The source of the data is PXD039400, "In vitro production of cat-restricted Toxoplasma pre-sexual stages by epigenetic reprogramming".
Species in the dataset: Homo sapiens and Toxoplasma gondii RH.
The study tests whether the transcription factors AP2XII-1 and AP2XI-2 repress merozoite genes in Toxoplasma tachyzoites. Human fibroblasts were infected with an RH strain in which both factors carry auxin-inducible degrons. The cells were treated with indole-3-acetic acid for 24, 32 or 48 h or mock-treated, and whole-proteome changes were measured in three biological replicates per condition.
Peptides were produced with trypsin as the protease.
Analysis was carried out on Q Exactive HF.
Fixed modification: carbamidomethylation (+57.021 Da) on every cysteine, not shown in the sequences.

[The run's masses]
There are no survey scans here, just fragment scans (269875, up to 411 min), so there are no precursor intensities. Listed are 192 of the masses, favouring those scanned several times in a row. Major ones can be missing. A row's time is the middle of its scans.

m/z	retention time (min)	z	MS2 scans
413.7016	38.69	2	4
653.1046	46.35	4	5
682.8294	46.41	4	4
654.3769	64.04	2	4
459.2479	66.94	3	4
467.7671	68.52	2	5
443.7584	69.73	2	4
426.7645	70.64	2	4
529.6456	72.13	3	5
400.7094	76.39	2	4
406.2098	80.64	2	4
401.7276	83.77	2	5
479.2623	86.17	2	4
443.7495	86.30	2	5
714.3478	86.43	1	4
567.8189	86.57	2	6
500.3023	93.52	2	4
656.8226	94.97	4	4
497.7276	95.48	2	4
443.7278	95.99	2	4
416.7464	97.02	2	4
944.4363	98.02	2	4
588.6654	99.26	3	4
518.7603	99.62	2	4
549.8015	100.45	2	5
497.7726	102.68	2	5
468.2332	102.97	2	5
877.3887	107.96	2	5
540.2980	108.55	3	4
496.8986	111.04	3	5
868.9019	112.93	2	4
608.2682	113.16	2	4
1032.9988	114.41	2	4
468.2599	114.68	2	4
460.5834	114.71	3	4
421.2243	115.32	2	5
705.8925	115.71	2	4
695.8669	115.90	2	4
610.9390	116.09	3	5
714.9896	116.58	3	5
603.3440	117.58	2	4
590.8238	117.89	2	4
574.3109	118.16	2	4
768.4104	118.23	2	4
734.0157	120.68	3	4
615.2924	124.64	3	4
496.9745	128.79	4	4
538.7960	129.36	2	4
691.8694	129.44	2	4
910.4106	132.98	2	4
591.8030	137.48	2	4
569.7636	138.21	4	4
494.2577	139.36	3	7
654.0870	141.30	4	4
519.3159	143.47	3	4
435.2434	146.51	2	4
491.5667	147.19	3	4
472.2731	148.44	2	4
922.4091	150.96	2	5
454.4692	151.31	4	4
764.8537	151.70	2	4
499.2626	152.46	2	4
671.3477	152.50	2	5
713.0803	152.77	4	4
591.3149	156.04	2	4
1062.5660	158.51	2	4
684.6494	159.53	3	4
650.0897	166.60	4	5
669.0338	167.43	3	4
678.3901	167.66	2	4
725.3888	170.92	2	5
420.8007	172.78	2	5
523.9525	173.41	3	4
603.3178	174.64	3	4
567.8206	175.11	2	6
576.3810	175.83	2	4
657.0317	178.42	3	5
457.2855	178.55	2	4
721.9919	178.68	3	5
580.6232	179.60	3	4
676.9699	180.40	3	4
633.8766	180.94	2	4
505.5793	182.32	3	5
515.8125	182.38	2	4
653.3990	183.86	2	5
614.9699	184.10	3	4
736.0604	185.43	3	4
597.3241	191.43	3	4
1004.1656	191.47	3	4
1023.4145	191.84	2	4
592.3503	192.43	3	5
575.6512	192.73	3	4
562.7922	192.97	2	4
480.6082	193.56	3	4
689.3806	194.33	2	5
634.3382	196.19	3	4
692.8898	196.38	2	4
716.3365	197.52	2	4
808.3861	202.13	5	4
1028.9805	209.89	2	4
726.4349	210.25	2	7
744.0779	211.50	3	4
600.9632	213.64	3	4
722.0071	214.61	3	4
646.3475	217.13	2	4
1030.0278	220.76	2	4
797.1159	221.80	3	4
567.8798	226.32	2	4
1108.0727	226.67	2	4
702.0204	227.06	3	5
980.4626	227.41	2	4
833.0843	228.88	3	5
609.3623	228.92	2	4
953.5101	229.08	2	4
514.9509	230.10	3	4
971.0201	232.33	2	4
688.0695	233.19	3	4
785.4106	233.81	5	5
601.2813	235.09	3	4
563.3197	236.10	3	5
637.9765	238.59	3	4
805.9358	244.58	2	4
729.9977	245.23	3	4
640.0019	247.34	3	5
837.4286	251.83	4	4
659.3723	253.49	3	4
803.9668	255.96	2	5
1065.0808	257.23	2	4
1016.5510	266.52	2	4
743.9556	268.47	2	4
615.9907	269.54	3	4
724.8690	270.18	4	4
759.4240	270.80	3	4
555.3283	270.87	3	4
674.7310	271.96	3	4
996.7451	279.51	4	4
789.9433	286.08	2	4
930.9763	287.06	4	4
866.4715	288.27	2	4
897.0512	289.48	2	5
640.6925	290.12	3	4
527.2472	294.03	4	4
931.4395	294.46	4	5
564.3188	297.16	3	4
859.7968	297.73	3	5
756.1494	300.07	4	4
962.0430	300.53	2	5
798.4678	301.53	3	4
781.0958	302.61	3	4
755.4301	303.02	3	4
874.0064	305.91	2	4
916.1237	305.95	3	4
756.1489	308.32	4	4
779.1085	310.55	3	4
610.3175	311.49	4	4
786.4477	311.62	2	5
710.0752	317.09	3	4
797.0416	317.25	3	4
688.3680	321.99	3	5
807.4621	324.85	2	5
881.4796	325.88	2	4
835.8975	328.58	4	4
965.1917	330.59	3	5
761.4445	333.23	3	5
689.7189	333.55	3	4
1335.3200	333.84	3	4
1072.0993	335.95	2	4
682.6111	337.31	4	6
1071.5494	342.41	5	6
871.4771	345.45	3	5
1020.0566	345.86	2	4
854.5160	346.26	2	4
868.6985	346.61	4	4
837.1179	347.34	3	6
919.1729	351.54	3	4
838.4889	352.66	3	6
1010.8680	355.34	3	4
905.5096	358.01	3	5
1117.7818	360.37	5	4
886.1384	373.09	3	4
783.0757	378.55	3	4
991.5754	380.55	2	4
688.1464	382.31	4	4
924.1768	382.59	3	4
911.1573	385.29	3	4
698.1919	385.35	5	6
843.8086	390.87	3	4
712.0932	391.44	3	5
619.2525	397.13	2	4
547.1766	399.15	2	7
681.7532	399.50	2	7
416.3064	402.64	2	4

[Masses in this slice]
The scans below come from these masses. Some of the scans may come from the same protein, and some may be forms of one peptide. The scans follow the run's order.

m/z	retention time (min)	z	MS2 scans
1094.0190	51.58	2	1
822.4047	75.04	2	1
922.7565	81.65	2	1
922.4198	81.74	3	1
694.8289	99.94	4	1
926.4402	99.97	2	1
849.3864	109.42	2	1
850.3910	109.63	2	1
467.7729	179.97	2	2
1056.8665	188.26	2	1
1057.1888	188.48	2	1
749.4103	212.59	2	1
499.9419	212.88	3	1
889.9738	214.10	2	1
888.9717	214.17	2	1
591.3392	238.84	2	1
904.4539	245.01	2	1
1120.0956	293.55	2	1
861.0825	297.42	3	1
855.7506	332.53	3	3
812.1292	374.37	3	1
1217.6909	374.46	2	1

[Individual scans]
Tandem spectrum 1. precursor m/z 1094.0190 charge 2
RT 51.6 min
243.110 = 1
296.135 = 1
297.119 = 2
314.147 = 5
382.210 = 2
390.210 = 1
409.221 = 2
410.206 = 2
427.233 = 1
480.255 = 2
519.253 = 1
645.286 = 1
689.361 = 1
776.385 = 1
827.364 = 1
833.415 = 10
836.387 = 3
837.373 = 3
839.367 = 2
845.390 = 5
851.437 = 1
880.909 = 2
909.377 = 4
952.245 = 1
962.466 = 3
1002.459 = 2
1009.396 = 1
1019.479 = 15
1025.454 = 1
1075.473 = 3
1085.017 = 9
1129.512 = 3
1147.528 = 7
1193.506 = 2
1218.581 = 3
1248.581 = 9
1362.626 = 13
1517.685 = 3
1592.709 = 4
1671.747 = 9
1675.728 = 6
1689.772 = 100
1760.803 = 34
Ion assignments: 390.21: y3 | 519.25: y4 | 689.36: y6 | 776.39: y7 | 833.42: y8 | 962.47: y9 | 1019.48: y10 | 1147.53: y11 | 1248.58: y12 | 1362.63: y13 | 1592.71: y15 | 1689.77: y16 | 845.39: y16++ | 1760.80: y17 | 880.91: y17++ | 243.11: b2 | 314.15: b3 | 427.23: b4 | 1002.46: y10-NH3 | 1129.51: y11-H2O | 1671.75: y16-H2O | 836.39: y16-H2O++ | 296.14: b3-H2O | 297.12: b3-NH3 | 409.22: b4-H2O | 410.21: b4-NH3 | 480.26: b5-H2O | 1085.02: precursor-H2O++
Proposed peptide: QNAIAPTENTQGEGSGLESQR, probability 99%

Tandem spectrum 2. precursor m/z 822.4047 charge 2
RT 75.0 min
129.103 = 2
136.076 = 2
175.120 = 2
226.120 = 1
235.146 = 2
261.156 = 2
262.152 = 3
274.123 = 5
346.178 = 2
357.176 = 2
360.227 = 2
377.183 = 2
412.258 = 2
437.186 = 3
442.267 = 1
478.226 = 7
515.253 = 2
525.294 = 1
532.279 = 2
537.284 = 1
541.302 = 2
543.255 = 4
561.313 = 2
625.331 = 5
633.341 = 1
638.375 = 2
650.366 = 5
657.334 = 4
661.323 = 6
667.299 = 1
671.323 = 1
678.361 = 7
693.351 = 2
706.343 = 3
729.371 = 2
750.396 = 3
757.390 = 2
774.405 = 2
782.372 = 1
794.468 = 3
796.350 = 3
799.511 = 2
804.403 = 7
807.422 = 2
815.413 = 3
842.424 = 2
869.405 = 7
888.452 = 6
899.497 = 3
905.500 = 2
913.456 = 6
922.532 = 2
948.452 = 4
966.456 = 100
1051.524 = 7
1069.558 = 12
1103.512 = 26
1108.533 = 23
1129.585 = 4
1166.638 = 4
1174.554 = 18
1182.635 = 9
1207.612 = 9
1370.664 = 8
Ion assignments: 175.12: y1 | 262.15: y2 | 478.23: y4 | 706.34: y6 | 869.41: y7 | 966.46: y8 | 1103.51: y9 | 1174.55: y10 | 729.37: y13++ | 357.18: b4 | 541.30: b6 | 678.36: b7 | 948.45: y8-H2O | 543.26: y9-H2O++ | 757.39: b8-H2O | 650.37: a7 | 136.08: immonium Y
Proposed peptide: GELGLAHPYLDSESR, probability 99%
Probable second peptide in the scan: LCYVGYNIEQEQK [z=2] - 274.12: b2 | 437.19: b3 | 532.28: y4 | 774.41: y6 | 888.45: y7 | 1108.53: y9 | 1370.66: y11

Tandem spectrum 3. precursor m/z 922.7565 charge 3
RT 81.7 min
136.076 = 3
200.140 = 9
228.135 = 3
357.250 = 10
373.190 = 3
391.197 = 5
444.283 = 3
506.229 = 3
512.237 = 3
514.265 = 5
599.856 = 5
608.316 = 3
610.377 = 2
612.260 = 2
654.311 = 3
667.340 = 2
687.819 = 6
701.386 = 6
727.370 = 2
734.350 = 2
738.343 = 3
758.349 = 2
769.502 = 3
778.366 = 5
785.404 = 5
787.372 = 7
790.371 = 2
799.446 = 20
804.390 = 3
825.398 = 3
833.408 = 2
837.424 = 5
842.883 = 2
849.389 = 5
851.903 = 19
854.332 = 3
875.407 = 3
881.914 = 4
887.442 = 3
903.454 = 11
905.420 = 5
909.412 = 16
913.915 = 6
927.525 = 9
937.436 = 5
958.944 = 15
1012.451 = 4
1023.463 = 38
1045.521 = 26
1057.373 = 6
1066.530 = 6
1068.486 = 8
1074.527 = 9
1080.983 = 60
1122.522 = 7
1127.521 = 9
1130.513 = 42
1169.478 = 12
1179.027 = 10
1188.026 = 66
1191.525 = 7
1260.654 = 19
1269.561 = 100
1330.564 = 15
Ion assignments: 357.25: y3 | 444.28: y4 | 701.39: y7 | 887.44: y9 | 1045.52: y11 | 787.37: y15++ | 851.90: y16++ | 909.41: y17++ | 958.94: y18++ | 1023.46: y19++ | 1080.98: y20++ | 1130.51: y21++ | 1188.03: y22++ | 1269.56: y23++ | 228.14: b2 | 391.20: b3 | 506.23: b4 | 514.27: y11-H2O++ | 778.37: y15-H2O++ | 842.88: y16-H2O++ | 1179.03: y22-H2O++ | 373.19: b3-H2O | 200.14: a2 | 136.08: immonium Y
Proposed peptide: NLYDVDEVDEQREDGTGEGEASPLK at M+1, probability 99%

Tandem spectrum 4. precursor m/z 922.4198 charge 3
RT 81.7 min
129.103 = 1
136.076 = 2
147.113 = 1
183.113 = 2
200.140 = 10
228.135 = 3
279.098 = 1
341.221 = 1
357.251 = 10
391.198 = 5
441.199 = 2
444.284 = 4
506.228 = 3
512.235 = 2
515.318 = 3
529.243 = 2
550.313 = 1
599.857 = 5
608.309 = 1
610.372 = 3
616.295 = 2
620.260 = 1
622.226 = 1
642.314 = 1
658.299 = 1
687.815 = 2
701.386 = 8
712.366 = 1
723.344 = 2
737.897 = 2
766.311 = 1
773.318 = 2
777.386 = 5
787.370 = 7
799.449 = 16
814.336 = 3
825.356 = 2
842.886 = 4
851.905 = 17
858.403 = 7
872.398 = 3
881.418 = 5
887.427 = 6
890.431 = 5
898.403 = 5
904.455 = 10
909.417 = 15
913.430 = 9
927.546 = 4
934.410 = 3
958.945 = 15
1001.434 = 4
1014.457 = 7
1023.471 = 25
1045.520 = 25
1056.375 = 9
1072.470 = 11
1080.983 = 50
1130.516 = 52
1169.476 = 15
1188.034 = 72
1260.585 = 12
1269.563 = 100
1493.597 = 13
Ion assignments: 147.11: y1 | 357.25: y3 | 444.28: y4 | 515.32: y5 | 701.39: y7 | 1045.52: y11 | 723.34: y14++ | 787.37: y15++ | 851.91: y16++ | 909.42: y17++ | 958.95: y18++ | 1023.47: y19++ | 1080.98: y20++ | 1130.52: y21++ | 1188.03: y22++ | 1269.56: y23++ | 228.14: b2 | 391.20: b3 | 506.23: b4 | 129.10: y1-H2O | 842.89: y16-H2O++ | 1014.46: y19-H2O++ | 1072.47: y20-NH3++ | 200.14: a2 | 279.10: int YD | 136.08: immonium Y
Proposed peptide: NLYDVDEVDEQREDGTGEGEASPLK, probability 99%

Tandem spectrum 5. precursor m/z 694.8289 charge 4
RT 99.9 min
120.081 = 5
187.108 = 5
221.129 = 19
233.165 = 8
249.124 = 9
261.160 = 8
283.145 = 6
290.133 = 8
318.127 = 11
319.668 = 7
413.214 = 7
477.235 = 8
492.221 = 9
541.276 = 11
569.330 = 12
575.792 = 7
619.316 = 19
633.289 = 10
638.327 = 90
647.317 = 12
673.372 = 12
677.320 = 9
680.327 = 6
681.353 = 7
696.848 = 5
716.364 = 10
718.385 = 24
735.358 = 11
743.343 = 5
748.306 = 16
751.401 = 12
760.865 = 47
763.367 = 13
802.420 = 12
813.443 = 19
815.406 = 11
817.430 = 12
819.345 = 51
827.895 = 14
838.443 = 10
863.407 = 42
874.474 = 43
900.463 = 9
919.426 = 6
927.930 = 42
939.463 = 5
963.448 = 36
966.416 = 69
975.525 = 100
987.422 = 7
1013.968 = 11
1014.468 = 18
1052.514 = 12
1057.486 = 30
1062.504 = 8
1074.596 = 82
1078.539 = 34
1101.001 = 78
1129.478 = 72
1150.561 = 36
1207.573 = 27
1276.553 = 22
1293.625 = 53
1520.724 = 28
Ion assignments: 413.21: y3 | 541.28: y5 | 638.33: y6 | 319.67: y6++ | 838.44: y8 | 763.37: y14++ | 827.90: y15++ | 863.41: y16++ | 927.93: y17++ | 963.45: y18++ | 1013.97: y19++ | 1057.49: y20++ | 1101.00: y21++ | 249.12: b2 | 477.24: b4 | 221.13: a2 | 318.13: int ETS | 492.22: int PGAHE | 120.08: immonium F | 1014.47: y19++ 13C
Proposed peptide: TFLDVSSTAEAEGREDETSLPGAHEK, probability 99%

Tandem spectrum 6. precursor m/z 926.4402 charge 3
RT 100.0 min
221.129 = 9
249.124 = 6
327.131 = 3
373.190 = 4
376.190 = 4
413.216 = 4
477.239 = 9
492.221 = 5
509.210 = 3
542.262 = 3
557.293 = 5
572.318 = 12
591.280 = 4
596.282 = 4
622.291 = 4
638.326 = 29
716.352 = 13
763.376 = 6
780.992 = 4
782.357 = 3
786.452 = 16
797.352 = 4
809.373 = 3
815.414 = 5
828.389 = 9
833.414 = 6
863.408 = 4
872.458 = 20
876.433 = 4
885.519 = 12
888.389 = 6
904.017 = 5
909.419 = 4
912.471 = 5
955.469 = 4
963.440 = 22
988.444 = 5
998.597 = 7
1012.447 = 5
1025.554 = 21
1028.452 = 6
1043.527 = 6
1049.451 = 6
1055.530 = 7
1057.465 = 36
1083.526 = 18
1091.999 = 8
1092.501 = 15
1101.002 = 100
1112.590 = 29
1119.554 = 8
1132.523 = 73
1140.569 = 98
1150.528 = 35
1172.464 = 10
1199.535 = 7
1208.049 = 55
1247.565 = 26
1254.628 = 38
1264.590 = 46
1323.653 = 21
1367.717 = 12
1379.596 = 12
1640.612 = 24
Ion assignments: 413.22: y3 | 638.33: y6 | 763.38: y14++ | 863.41: y16++ | 963.44: y18++ | 1057.47: y20++ | 1101.00: y21++ | 1150.53: y22++ | 1208.05: y23++ | 1264.59: y24++ | 249.12: b2 | 477.24: b4 | 1092.00: y21-H2O++ | 1092.50: y21-NH3++ | 1199.54: y23-NH3++ | 833.41: b8-H2O | 221.13: a2 | 492.22: int PGAHE
Proposed peptide: TFLDVSSTAEAEGREDETSLPGAHEK at M+1, probability 90%

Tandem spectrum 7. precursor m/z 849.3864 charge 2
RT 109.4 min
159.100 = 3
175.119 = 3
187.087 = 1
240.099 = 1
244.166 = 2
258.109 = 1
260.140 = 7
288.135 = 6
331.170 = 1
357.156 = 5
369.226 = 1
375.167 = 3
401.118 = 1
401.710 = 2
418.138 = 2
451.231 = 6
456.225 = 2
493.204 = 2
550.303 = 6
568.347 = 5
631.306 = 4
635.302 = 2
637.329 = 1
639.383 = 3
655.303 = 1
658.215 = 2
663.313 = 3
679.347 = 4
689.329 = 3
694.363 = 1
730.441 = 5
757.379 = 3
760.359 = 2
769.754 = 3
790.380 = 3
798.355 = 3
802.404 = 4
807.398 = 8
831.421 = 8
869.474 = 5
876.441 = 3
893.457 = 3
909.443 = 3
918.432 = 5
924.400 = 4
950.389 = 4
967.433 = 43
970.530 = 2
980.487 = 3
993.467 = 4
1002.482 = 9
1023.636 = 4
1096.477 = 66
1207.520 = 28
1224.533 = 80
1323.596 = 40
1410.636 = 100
Ion assignments: 175.12: y1 | 451.23: y3 | 550.30: y4 | 679.35: y5 | 807.40: y6 | 967.43: y7 | 1096.48: y8 | 1224.53: y9 | 1323.60: y10 | 1410.64: y11 | 288.14: b2 | 375.17: b3 | 790.38: y6-NH3 | 357.16: b3-H2O | 456.23: b4-H2O | 260.14: a2 | 240.10: int QE-H2O | 258.11: int QE | 418.14: int QEC
Proposed peptide: TWSVQECQEVFER, probability 99%

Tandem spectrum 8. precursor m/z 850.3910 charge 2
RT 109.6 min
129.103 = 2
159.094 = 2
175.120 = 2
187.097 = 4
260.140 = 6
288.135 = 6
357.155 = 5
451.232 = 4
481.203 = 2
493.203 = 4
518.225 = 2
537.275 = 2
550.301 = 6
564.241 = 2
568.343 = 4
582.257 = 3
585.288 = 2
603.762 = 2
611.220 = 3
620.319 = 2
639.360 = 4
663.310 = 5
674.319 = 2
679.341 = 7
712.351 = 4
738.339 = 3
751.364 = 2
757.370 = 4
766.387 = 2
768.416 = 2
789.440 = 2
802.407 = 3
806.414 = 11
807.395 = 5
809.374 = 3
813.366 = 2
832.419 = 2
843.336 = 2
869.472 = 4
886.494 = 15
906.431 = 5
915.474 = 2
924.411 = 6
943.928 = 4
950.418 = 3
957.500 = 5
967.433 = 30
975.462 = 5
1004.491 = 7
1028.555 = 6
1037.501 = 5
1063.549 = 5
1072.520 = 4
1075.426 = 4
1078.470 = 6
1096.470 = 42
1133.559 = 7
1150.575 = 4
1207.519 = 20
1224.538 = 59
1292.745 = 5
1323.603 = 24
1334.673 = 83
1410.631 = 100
Ion assignments: 175.12: y1 | 451.23: y3 | 550.30: y4 | 679.34: y5 | 807.40: y6 | 967.43: y7 | 1096.47: y8 | 1224.54: y9 | 1323.60: y10 | 1410.63: y11 | 288.14: b2 | 950.42: y7-NH3 | 1078.47: y8-H2O | 1207.52: y9-NH3 | 603.76: y9-H2O++ | 357.16: b3-H2O | 260.14: a2 | 159.09: immonium W
Proposed peptide: TWSVQECQEVFER at M+2, probability 99%

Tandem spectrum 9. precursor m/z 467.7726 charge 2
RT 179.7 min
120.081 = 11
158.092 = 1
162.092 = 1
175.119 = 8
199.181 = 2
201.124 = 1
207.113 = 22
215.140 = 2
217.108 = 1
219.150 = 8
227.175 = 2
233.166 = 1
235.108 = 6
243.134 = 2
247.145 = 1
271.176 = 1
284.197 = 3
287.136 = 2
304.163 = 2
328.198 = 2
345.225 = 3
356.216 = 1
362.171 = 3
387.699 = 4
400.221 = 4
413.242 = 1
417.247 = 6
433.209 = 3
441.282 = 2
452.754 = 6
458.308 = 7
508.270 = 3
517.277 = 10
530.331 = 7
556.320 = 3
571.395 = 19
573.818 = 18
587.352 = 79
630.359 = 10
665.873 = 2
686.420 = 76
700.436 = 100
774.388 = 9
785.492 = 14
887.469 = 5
Ion assignments: 175.12: y1 | 304.16: y2 | 417.25: y3 | 530.33: y4 | 587.35: y5 | 700.44: y6 | 235.11: b2 | 158.09: y1-NH3 | 287.14: y2-NH3 | 400.22: y3-NH3 | 207.11: a2 | 199.18: int LL-CO | 215.14: int LE-CO | 227.18: int LL | 243.13: int LE | 284.20: int LGL | 356.22: int LLE | 413.24: int GLLE | 120.08: immonium F
Proposed peptide: SFLGLLER, probability 99%

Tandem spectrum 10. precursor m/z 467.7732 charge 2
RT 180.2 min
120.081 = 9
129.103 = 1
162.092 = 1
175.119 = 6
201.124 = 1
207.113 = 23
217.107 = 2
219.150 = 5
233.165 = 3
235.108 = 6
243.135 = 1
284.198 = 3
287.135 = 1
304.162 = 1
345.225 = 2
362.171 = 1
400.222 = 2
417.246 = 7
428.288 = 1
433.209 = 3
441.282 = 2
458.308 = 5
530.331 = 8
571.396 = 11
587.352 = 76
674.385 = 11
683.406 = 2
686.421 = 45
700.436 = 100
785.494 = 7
The same precursor as scan 9. Recurring here: scan 9's b2, y1, y2, y3, y4, y5 and y6.
Ion assignments: 175.12: y1 | 304.16: y2 | 417.25: y3 | 530.33: y4 | 587.35: y5 | 700.44: y6 | 235.11: b2 | 287.14: y2-NH3 | 400.22: y3-NH3 | 683.41: y6-NH3 | 207.11: a2 | 243.14: int LE | 284.20: int LGL | 120.08: immonium F
Proposed peptide: SFLGLLER, probability 99%

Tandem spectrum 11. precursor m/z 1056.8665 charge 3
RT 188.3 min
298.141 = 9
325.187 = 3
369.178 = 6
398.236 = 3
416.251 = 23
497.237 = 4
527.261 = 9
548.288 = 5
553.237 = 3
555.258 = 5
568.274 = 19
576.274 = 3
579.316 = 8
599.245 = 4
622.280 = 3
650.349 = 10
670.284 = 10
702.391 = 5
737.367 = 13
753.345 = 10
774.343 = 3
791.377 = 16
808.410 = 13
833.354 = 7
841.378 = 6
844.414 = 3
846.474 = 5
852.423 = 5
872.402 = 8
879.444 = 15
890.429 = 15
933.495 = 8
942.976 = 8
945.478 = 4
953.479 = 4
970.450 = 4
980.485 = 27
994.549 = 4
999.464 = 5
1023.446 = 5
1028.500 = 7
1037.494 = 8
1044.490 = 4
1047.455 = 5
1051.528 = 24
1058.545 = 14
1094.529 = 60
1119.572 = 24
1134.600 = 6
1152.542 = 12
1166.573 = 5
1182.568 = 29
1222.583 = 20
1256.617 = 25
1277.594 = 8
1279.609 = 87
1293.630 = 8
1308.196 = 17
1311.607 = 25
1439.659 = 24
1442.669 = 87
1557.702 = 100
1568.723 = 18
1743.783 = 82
Ion assignments: 416.25: y4 | 579.32: y5 | 650.35: y6 | 846.47: y8 | 933.50: y9 | 1119.57: y11 | 1256.62: y12 | 1743.78: y16 | 872.40: y16++ | 999.46: b10 | 398.24: y4-H2O | 325.19: b3-H2O | 497.24: b5-NH3 | 568.27: b6-NH3 | 753.35: b8-H2O | 852.42: b9-H2O | 1094.53: b11-H2O | 1044.49: b20-NH3++ | 1152.54: b22-NH3++
Proposed peptide: QTLGNAADVEIVVLDDQEHGESPVAYPTAK at M+2, probability 90%

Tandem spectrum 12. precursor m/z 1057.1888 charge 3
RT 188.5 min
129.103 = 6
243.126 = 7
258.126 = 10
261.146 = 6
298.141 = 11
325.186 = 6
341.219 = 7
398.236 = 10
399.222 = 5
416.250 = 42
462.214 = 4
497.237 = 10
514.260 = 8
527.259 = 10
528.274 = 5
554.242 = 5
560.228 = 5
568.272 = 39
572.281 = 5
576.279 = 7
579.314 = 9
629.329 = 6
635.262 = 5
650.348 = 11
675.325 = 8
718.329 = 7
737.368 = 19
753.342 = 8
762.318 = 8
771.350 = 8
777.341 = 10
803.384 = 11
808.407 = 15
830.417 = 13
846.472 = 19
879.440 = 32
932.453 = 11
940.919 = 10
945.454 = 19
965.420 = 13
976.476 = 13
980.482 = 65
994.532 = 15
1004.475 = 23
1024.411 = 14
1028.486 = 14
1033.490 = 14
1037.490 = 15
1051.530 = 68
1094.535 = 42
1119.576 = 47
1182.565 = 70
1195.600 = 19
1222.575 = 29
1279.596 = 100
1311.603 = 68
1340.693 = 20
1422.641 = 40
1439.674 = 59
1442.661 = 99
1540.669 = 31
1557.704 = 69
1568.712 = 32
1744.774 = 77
Ion assignments: 416.25: y4 | 579.31: y5 | 650.35: y6 | 846.47: y8 | 1119.58: y11 | 1744.77: y16 | 1028.49: y19++ | 514.26: b5 | 771.35: b8 | 129.10: y1-H2O | 398.24: y4-H2O | 399.22: y4-NH3 | 325.19: b3-H2O | 497.24: b5-NH3 | 568.27: b6-NH3 | 753.34: b8-H2O | 1094.54: b11-H2O | 629.33: int PVAYPT
Proposed peptide: QTLGNAADVEIVVLDDQ[Deamidated]EHGESPVAYPTAK at M+2, probability 90%

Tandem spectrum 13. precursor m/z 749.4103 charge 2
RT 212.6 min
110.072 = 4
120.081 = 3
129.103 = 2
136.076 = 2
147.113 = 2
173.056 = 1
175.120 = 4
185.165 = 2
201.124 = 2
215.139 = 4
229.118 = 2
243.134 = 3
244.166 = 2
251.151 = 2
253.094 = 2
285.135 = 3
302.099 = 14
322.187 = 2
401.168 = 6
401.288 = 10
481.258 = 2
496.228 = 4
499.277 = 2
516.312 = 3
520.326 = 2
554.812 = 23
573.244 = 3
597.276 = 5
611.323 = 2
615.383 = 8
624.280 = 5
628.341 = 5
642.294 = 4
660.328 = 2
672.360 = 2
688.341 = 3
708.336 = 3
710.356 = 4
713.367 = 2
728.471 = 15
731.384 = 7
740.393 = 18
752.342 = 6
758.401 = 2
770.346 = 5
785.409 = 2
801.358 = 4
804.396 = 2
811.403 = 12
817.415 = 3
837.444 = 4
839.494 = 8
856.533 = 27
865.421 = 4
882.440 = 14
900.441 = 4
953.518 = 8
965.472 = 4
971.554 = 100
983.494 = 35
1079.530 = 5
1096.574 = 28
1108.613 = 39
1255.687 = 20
Ion assignments: 175.12: y1 | 401.29: y3 | 516.31: y4 | 615.38: y5 | 728.47: y6 | 856.53: y7 | 971.55: y8 | 1108.61: y9 | 554.81: y9++ | 1255.69: y10 | 628.34: y10++ | 243.13: b2 | 642.29: b5 | 770.35: b6 | 839.49: y7-NH3 | 624.28: b5-H2O | 752.34: b6-H2O | 865.42: b7-H2O | 965.47: b8-NH3 | 1079.53: b9-H2O | 215.14: a2 | 740.39: precursor-H2O++ | 201.12: int DL-CO | 229.12: int DL | 253.09: int HD | 285.14: int FH | 110.07: immonium H | 120.08: immonium F
Proposed peptide: ELFHDQIVDLLR, probability 99%

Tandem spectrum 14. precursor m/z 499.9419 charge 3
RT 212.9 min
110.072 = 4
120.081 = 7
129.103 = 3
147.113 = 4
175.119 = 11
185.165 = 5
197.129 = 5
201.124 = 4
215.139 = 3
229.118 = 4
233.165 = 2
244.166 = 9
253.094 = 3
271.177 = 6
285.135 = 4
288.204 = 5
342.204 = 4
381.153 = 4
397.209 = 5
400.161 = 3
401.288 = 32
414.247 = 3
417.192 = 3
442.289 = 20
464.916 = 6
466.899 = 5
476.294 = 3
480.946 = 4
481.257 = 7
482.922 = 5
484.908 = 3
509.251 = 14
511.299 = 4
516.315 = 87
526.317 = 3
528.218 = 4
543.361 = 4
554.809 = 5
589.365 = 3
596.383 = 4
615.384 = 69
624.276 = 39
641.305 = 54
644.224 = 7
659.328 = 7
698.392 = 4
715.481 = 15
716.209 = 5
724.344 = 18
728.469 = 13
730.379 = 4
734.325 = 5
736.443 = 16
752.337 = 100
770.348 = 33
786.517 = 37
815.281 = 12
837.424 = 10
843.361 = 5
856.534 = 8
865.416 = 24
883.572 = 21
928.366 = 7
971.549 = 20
Same neutral mass as scan 13, at another charge and at about the same time. Shared peaks include scan 13's y1, y3, y4, y5, y6, y7, y8 and y9++.
Ion assignments: 175.12: y1 | 288.20: y2 | 401.29: y3 | 516.32: y4 | 615.38: y5 | 728.47: y6 | 856.53: y7 | 971.55: y8 | 554.81: y9++ | 770.35: b6 | 271.18: y2-NH3 | 509.25: b4-H2O | 624.28: b5-H2O | 752.34: b6-H2O | 865.42: b7-H2O | 215.14: a2 | 201.12: int DL-CO | 229.12: int DL | 253.09: int HD | 285.14: int FH | 342.20: int DLL | 381.15: int HDQ | 400.16: int FHD | 528.22: int FHDQ | 110.07: immonium H | 120.08: immonium F
Proposed peptide: ELFHDQIVDLLR, probability 99%

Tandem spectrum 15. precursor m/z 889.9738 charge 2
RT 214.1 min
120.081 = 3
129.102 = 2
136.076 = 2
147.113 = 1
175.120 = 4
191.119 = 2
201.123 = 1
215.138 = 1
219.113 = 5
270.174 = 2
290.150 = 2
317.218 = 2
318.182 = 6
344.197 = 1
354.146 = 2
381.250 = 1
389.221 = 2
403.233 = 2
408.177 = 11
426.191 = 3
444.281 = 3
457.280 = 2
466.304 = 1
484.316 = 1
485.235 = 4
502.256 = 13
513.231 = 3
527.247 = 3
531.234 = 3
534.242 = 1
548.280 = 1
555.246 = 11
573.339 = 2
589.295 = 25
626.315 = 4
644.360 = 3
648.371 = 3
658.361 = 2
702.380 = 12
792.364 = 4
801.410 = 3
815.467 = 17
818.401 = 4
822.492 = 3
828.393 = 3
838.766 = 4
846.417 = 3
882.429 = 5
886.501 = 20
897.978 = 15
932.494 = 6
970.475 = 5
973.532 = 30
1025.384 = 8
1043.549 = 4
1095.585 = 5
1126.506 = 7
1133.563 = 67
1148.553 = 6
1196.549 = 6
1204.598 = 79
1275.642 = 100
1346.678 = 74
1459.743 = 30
Ion assignments: 175.12: y1 | 589.30: y5 | 702.38: y6 | 815.47: y7 | 886.50: y8 | 973.53: y9 | 1133.56: y10 | 1204.60: y11 | 1275.64: y12 | 1346.68: y13 | 219.11: b2 | 318.18: b3 | 573.34: b6 | 485.24: y4-NH3 | 191.12: a2 | 201.12: int LS | 120.08: immonium F
Proposed peptide: AFVLAAACSALLSPTER at M+2, probability 99%

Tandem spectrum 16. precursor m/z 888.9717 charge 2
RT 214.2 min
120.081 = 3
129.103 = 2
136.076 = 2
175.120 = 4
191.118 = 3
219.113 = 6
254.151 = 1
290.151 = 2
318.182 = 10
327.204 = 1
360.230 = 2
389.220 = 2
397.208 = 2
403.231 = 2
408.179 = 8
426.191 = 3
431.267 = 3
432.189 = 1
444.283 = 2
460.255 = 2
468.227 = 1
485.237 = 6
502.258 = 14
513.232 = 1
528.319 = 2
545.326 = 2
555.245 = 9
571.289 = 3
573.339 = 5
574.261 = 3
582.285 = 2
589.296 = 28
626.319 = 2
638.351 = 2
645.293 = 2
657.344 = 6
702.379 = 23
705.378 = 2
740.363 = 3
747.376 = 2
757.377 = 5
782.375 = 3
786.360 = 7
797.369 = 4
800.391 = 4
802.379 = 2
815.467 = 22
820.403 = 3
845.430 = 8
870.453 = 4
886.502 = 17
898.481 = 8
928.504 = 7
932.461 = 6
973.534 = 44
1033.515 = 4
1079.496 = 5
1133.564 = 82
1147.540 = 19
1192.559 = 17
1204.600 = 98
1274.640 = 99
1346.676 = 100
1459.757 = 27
Ion assignments: 175.12: y1 | 502.26: y4 | 589.30: y5 | 702.38: y6 | 815.47: y7 | 886.50: y8 | 973.53: y9 | 1133.56: y10 | 1204.60: y11 | 1346.68: y13 | 1459.76: y14 | 219.11: b2 | 318.18: b3 | 431.27: b4 | 573.34: b6 | 485.24: y4-NH3 | 571.29: y5-H2O | 191.12: a2 | 327.20: int LAAA | 360.23: int FVL | 432.19: int CSAL | 120.08: immonium F
Proposed peptide: AFVLAAACSALLSPTER, probability 99%

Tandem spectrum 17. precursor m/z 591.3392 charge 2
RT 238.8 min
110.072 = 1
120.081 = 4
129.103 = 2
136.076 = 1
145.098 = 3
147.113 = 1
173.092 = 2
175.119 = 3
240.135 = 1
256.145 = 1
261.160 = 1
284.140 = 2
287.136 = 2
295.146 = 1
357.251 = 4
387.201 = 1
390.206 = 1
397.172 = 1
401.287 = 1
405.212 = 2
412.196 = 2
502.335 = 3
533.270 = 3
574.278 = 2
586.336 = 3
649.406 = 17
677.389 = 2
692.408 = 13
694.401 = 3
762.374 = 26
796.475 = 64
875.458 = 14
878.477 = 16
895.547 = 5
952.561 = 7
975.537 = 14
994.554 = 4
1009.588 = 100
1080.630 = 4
Ion assignments: 175.12: y1 | 401.29: y3 | 502.34: y4 | 649.41: y5 | 796.48: y6 | 895.55: y7 | 952.56: y8 | 1009.59: y9 | 1080.63: y10 | 173.09: b2 | 287.14: b4 | 533.27: b6 | 145.10: a2 | 295.15: int FF | 120.08: immonium F
Proposed peptide: TAGGVFFTLLR, probability 99%

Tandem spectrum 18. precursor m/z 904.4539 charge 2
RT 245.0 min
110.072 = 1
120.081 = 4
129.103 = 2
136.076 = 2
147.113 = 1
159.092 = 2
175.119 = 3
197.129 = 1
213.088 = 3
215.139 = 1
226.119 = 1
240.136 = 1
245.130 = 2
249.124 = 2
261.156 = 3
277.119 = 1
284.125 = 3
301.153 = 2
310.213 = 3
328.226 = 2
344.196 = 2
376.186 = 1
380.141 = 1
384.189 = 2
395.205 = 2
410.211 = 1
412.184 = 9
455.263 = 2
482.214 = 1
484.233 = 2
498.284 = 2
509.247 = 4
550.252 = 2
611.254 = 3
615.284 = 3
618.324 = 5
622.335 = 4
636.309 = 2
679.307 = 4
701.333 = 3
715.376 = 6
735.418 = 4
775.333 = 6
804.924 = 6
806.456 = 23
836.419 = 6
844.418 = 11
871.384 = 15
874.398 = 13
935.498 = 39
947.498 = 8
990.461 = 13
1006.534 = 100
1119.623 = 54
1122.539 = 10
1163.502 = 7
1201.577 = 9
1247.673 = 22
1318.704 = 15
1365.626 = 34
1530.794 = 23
Ion assignments: 175.12: y1 | 395.21: y3 | 509.25: y4 | 622.34: y5 | 735.42: y6 | 806.46: y7 | 935.50: y8 | 1006.53: y9 | 1119.62: y10 | 1247.67: y11 | 1318.70: y12 | 1530.79: y14 | 277.12: b2 | 249.12: a2 | 213.09: int PD | 284.13: int PDA | 412.18: int PDAQ | 120.08: immonium F | 136.08: immonium Y
Proposed peptide: FEPDAQIAEALLNGYR at M+1, probability 99%

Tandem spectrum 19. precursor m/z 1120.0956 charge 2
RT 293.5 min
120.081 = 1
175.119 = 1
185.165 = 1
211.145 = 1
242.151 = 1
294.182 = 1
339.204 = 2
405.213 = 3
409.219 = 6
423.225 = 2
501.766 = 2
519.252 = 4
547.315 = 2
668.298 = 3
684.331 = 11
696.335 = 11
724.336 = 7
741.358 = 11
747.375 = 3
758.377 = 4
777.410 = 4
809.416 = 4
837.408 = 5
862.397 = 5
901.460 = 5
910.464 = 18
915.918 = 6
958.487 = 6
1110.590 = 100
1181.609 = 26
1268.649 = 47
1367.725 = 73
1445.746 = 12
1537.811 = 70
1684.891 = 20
Ion assignments: 175.12: y1 | 409.22: y3 | 696.34: y6 | 910.46: y8 | 1181.61: y11 | 1268.65: y12 | 1367.73: y13 | 1537.81: y15 | 1684.89: y16 | 339.20: b3 | 758.38: b7 | 423.23: b4-NH3 | 684.33: b6-NH3 | 741.36: b7-NH3 | 1110.59: precursor-H2O++ | 211.15: int PL | 120.08: immonium F
Proposed peptide: QPLTNFGIVSGTILTATDFSR at M+1, probability 98%

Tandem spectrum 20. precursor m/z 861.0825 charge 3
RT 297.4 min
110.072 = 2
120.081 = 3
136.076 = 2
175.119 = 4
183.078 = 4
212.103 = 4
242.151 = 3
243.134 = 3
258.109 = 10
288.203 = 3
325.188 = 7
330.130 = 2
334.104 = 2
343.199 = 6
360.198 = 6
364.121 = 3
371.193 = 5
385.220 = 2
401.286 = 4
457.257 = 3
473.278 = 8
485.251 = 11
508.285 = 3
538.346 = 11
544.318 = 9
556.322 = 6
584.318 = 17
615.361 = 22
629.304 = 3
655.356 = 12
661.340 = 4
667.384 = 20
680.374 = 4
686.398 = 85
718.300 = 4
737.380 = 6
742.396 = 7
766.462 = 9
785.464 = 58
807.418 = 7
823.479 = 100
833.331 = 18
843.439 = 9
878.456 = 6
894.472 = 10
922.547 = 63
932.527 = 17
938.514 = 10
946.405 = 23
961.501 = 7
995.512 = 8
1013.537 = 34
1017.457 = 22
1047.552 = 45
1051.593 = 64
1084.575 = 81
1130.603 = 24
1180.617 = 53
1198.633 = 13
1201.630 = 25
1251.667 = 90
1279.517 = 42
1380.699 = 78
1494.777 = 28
Ion assignments: 175.12: y1 | 288.20: y2 | 473.28: y4 | 544.32: y5 | 615.36: y6 | 686.40: y7 | 785.46: y8 | 932.53: y9 | 1047.55: y10 | 258.11: b3 | 371.19: b4 | 385.22: y3-NH3 | 1130.60: y11-CH4SO | 1201.63: y12-CH4SO | 183.08: b2-H2O | 343.20: a4 | 242.15: int AGI | 334.10: int AM[Oxidation]D | 718.30: int PFDKDD | 120.08: immonium F
Proposed peptide: EAGIPFDKDDDLAM[Oxidation]DFVAAAANLR, probability 90%
Probable second peptide in the scan: TFVHVASTIGALEAEEVGVEHLLR [z=3] - 401.29: y3 | 485.25: b4 | 538.35: y4 | 584.32: b5 | 655.36: b6 | 667.38: y5 | 766.46: y6 | 823.48: y7 | 843.44: b8 | 922.55: y8 | 1013.54: b10 | 1051.59: y9 | 1084.58: b11 | 1251.67: y11

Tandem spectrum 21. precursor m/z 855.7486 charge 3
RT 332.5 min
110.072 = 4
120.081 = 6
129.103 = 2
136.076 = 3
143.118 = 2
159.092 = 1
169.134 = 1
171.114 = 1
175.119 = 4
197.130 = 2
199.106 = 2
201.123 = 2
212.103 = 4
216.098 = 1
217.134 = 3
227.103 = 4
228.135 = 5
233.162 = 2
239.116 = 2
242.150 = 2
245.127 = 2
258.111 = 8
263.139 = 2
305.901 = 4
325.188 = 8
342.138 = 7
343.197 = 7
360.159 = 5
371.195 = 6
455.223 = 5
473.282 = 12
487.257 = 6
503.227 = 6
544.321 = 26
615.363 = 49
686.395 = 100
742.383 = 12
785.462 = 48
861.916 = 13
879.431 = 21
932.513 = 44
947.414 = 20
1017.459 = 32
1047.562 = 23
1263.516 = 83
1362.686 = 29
Compared with scan 20, this peptide measures about 16.00 Da lighter. Shared peaks include scan 20's b4, y1, y4, y5, y6, y7, y8 and y10.
Ion assignments: 175.12: y1 | 473.28: y4 | 544.32: y5 | 615.36: y6 | 686.40: y7 | 785.46: y8 | 1047.56: y10 | 258.11: b3 | 371.20: b4 | 343.20: a4 | 143.12: int GI-CO | 171.11: int GI | 217.13: int PF-CO | 228.14: int NL | 242.15: int AGI | 245.13: int PF | 360.16: int PFD | 120.08: immonium F
Proposed peptide: EAGIPFDKDDDLAMDFVAAAANLR, probability 90%

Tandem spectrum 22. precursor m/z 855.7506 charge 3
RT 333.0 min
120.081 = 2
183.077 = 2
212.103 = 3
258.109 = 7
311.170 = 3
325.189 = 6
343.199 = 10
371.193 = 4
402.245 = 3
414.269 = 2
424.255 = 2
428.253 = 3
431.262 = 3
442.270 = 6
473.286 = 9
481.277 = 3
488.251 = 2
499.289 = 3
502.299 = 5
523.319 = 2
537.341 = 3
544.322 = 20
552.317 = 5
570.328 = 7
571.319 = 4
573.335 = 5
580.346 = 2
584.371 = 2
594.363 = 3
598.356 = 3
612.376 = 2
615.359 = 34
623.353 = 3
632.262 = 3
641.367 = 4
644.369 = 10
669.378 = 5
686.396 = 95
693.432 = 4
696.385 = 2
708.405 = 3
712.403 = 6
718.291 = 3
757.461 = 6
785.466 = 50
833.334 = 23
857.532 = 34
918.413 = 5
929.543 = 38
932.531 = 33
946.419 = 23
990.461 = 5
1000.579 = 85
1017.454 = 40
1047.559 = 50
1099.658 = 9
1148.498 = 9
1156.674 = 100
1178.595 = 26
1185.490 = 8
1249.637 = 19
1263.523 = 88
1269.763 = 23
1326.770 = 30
Same precursor as scan 21. The peaks in common include scan 21's b3, b4, y4, y5, y6, y7, y8 and y10.
Ion assignments: 402.25: y3 | 473.29: y4 | 544.32: y5 | 615.36: y6 | 686.40: y7 | 785.47: y8 | 932.53: y9 | 1047.56: y10 | 1178.60: y11 | 1249.64: y12 | 258.11: b3 | 371.19: b4 | 183.08: b2-H2O | 343.20: a4 | 488.25: int PFDK | 120.08: immonium F
Proposed peptide: EAGIPFDKDDDLAMDFVAAAANLR, probability 99%

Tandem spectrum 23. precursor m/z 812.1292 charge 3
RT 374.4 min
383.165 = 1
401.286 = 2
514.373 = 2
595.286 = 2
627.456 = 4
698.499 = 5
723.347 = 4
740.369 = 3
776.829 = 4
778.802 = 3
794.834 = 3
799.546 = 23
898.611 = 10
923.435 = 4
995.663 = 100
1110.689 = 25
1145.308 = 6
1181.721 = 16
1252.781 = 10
Ion assignments: 401.29: y3 | 514.37: y4 | 627.46: y5 | 698.50: y6 | 799.55: y7 | 898.61: y8 | 995.66: y9 | 1110.69: y10 | 1181.72: y11 | 1252.78: y12 | 740.37: b7 | 595.29: b6-NH3 | 723.35: b7-NH3
Proposed peptide: GQLQNAQSILEAADPVTALLLLR, probability 99%

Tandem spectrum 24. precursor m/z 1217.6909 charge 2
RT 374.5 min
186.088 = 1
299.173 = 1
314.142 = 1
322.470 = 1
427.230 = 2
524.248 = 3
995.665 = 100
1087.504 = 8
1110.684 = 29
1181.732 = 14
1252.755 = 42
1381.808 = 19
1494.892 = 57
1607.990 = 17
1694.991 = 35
Same neutral mass as scan 23, in a different charge state and at about the same time. Recurring here: that scan's y9, y10, y11 and y12.
Ion assignments: 995.67: y9 | 1110.68: y10 | 1181.73: y11 | 1252.76: y12 | 1381.81: y13 | 1494.89: y14 | 1607.99: y15 | 1694.99: y16 | 186.09: b2 | 299.17: b3 | 427.23: b4 | 524.25: b5-NH3
Proposed peptide: GQLQNAQSILEAADPVTALLLLR, probability 99%

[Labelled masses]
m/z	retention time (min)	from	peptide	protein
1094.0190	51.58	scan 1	QNAIAPTENTQGEGSGLESQR	ThiF family protein (A0A7J6JYG2)
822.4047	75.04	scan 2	GELGLAHPYLDSESR	ThiF family protein (A0A7J6JYG2)
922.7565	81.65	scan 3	NLYDVDEVDEQREDGTGEGEASPLK at M+1	ThiF family protein (A0A7J6JYG2)
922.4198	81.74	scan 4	NLYDVDEVDEQREDGTGEGEASPLK	ThiF family protein (A0A7J6JYG2)
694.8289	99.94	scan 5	TFLDVSSTAEAEGREDETSLPGAHEK	ThiF family protein (A0A7J6JYG2)
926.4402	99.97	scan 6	TFLDVSSTAEAEGREDETSLPGAHEK at M+1	ThiF family protein (A0A7J6JYG2)
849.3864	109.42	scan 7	TWSVQECQEVFER	ThiF family protein (A0A7J6JYG2)
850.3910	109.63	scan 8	TWSVQECQEVFER at M+2	ThiF family protein (A0A7J6JYG2)
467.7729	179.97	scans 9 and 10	SFLGLLER	ThiF family protein (A0A7J6JYG2)
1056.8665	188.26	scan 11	QTLGNAADVEIVVLDDQEHGESPVAYPTAK at M+2	ThiF family protein (A0A7J6JYG2)
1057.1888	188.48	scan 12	QTLGNAADVEIVVLDDQ[Deamidated]EHGESPVAYPTAK at M+2	ThiF family protein (A0A7J6JYG2)
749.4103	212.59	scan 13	ELFHDQIVDLLR	ThiF family protein (A0A7J6JYG2)
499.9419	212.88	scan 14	ELFHDQIVDLLR	ThiF family protein (A0A7J6JYG2)
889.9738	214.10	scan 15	AFVLAAACSALLSPTER at M+2	ThiF family protein (A0A7J6JYG2)
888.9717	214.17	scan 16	AFVLAAACSALLSPTER	ThiF family protein (A0A7J6JYG2)
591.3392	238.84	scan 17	TAGGVFFTLLR	Ankyrin repeat-containing protein (B6KAP5)
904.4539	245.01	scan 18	FEPDAQIAEALLNGYR at M+1	Ankyrin repeat-containing protein (B6KAP5)
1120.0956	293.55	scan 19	QPLTNFGIVSGTILTATDFSR at M+1	ThiF family protein (A0A7J6JYG2)
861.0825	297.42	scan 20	EAGIPFDKDDDLAM[Oxidation]DFVAAAANLR	ThiF family protein (A0A7J6JYG2)
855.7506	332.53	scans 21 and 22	EAGIPFDKDDDLAMDFVAAAANLR	ThiF family protein (A0A7J6JYG2)
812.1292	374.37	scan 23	GQLQNAQSILEAADPVTALLLLR	Ankyrin repeat-containing protein (B6KAP5)
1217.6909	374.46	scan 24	GQLQNAQSILEAADPVTALLLLR	Ankyrin repeat-containing protein (B6KAP5)

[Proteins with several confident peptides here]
- Scans 1, 2, 3, 4, 5, 6, 7, 8, 9, 10, 11, 12, 13, 14, 15, 16, 19, 20, 21 and 22: 11 peptides of ThiF family protein (TGRH88_050980, A0A7J6JYG2, Toxoplasma gondii). These scans cover residues 92-108, 304-329, 353-364, 414-455, 470-493, 636-696 and 795-824 of its 857 residues.
- Scans 17, 18, 23 and 24: 3 peptides of Ankyrin repeat-containing protein (BN1205_078640, B6KAP5, Toxoplasma gondii). These scans cover residues 123-138, 585-607 and 718-728 of its 1158 residues.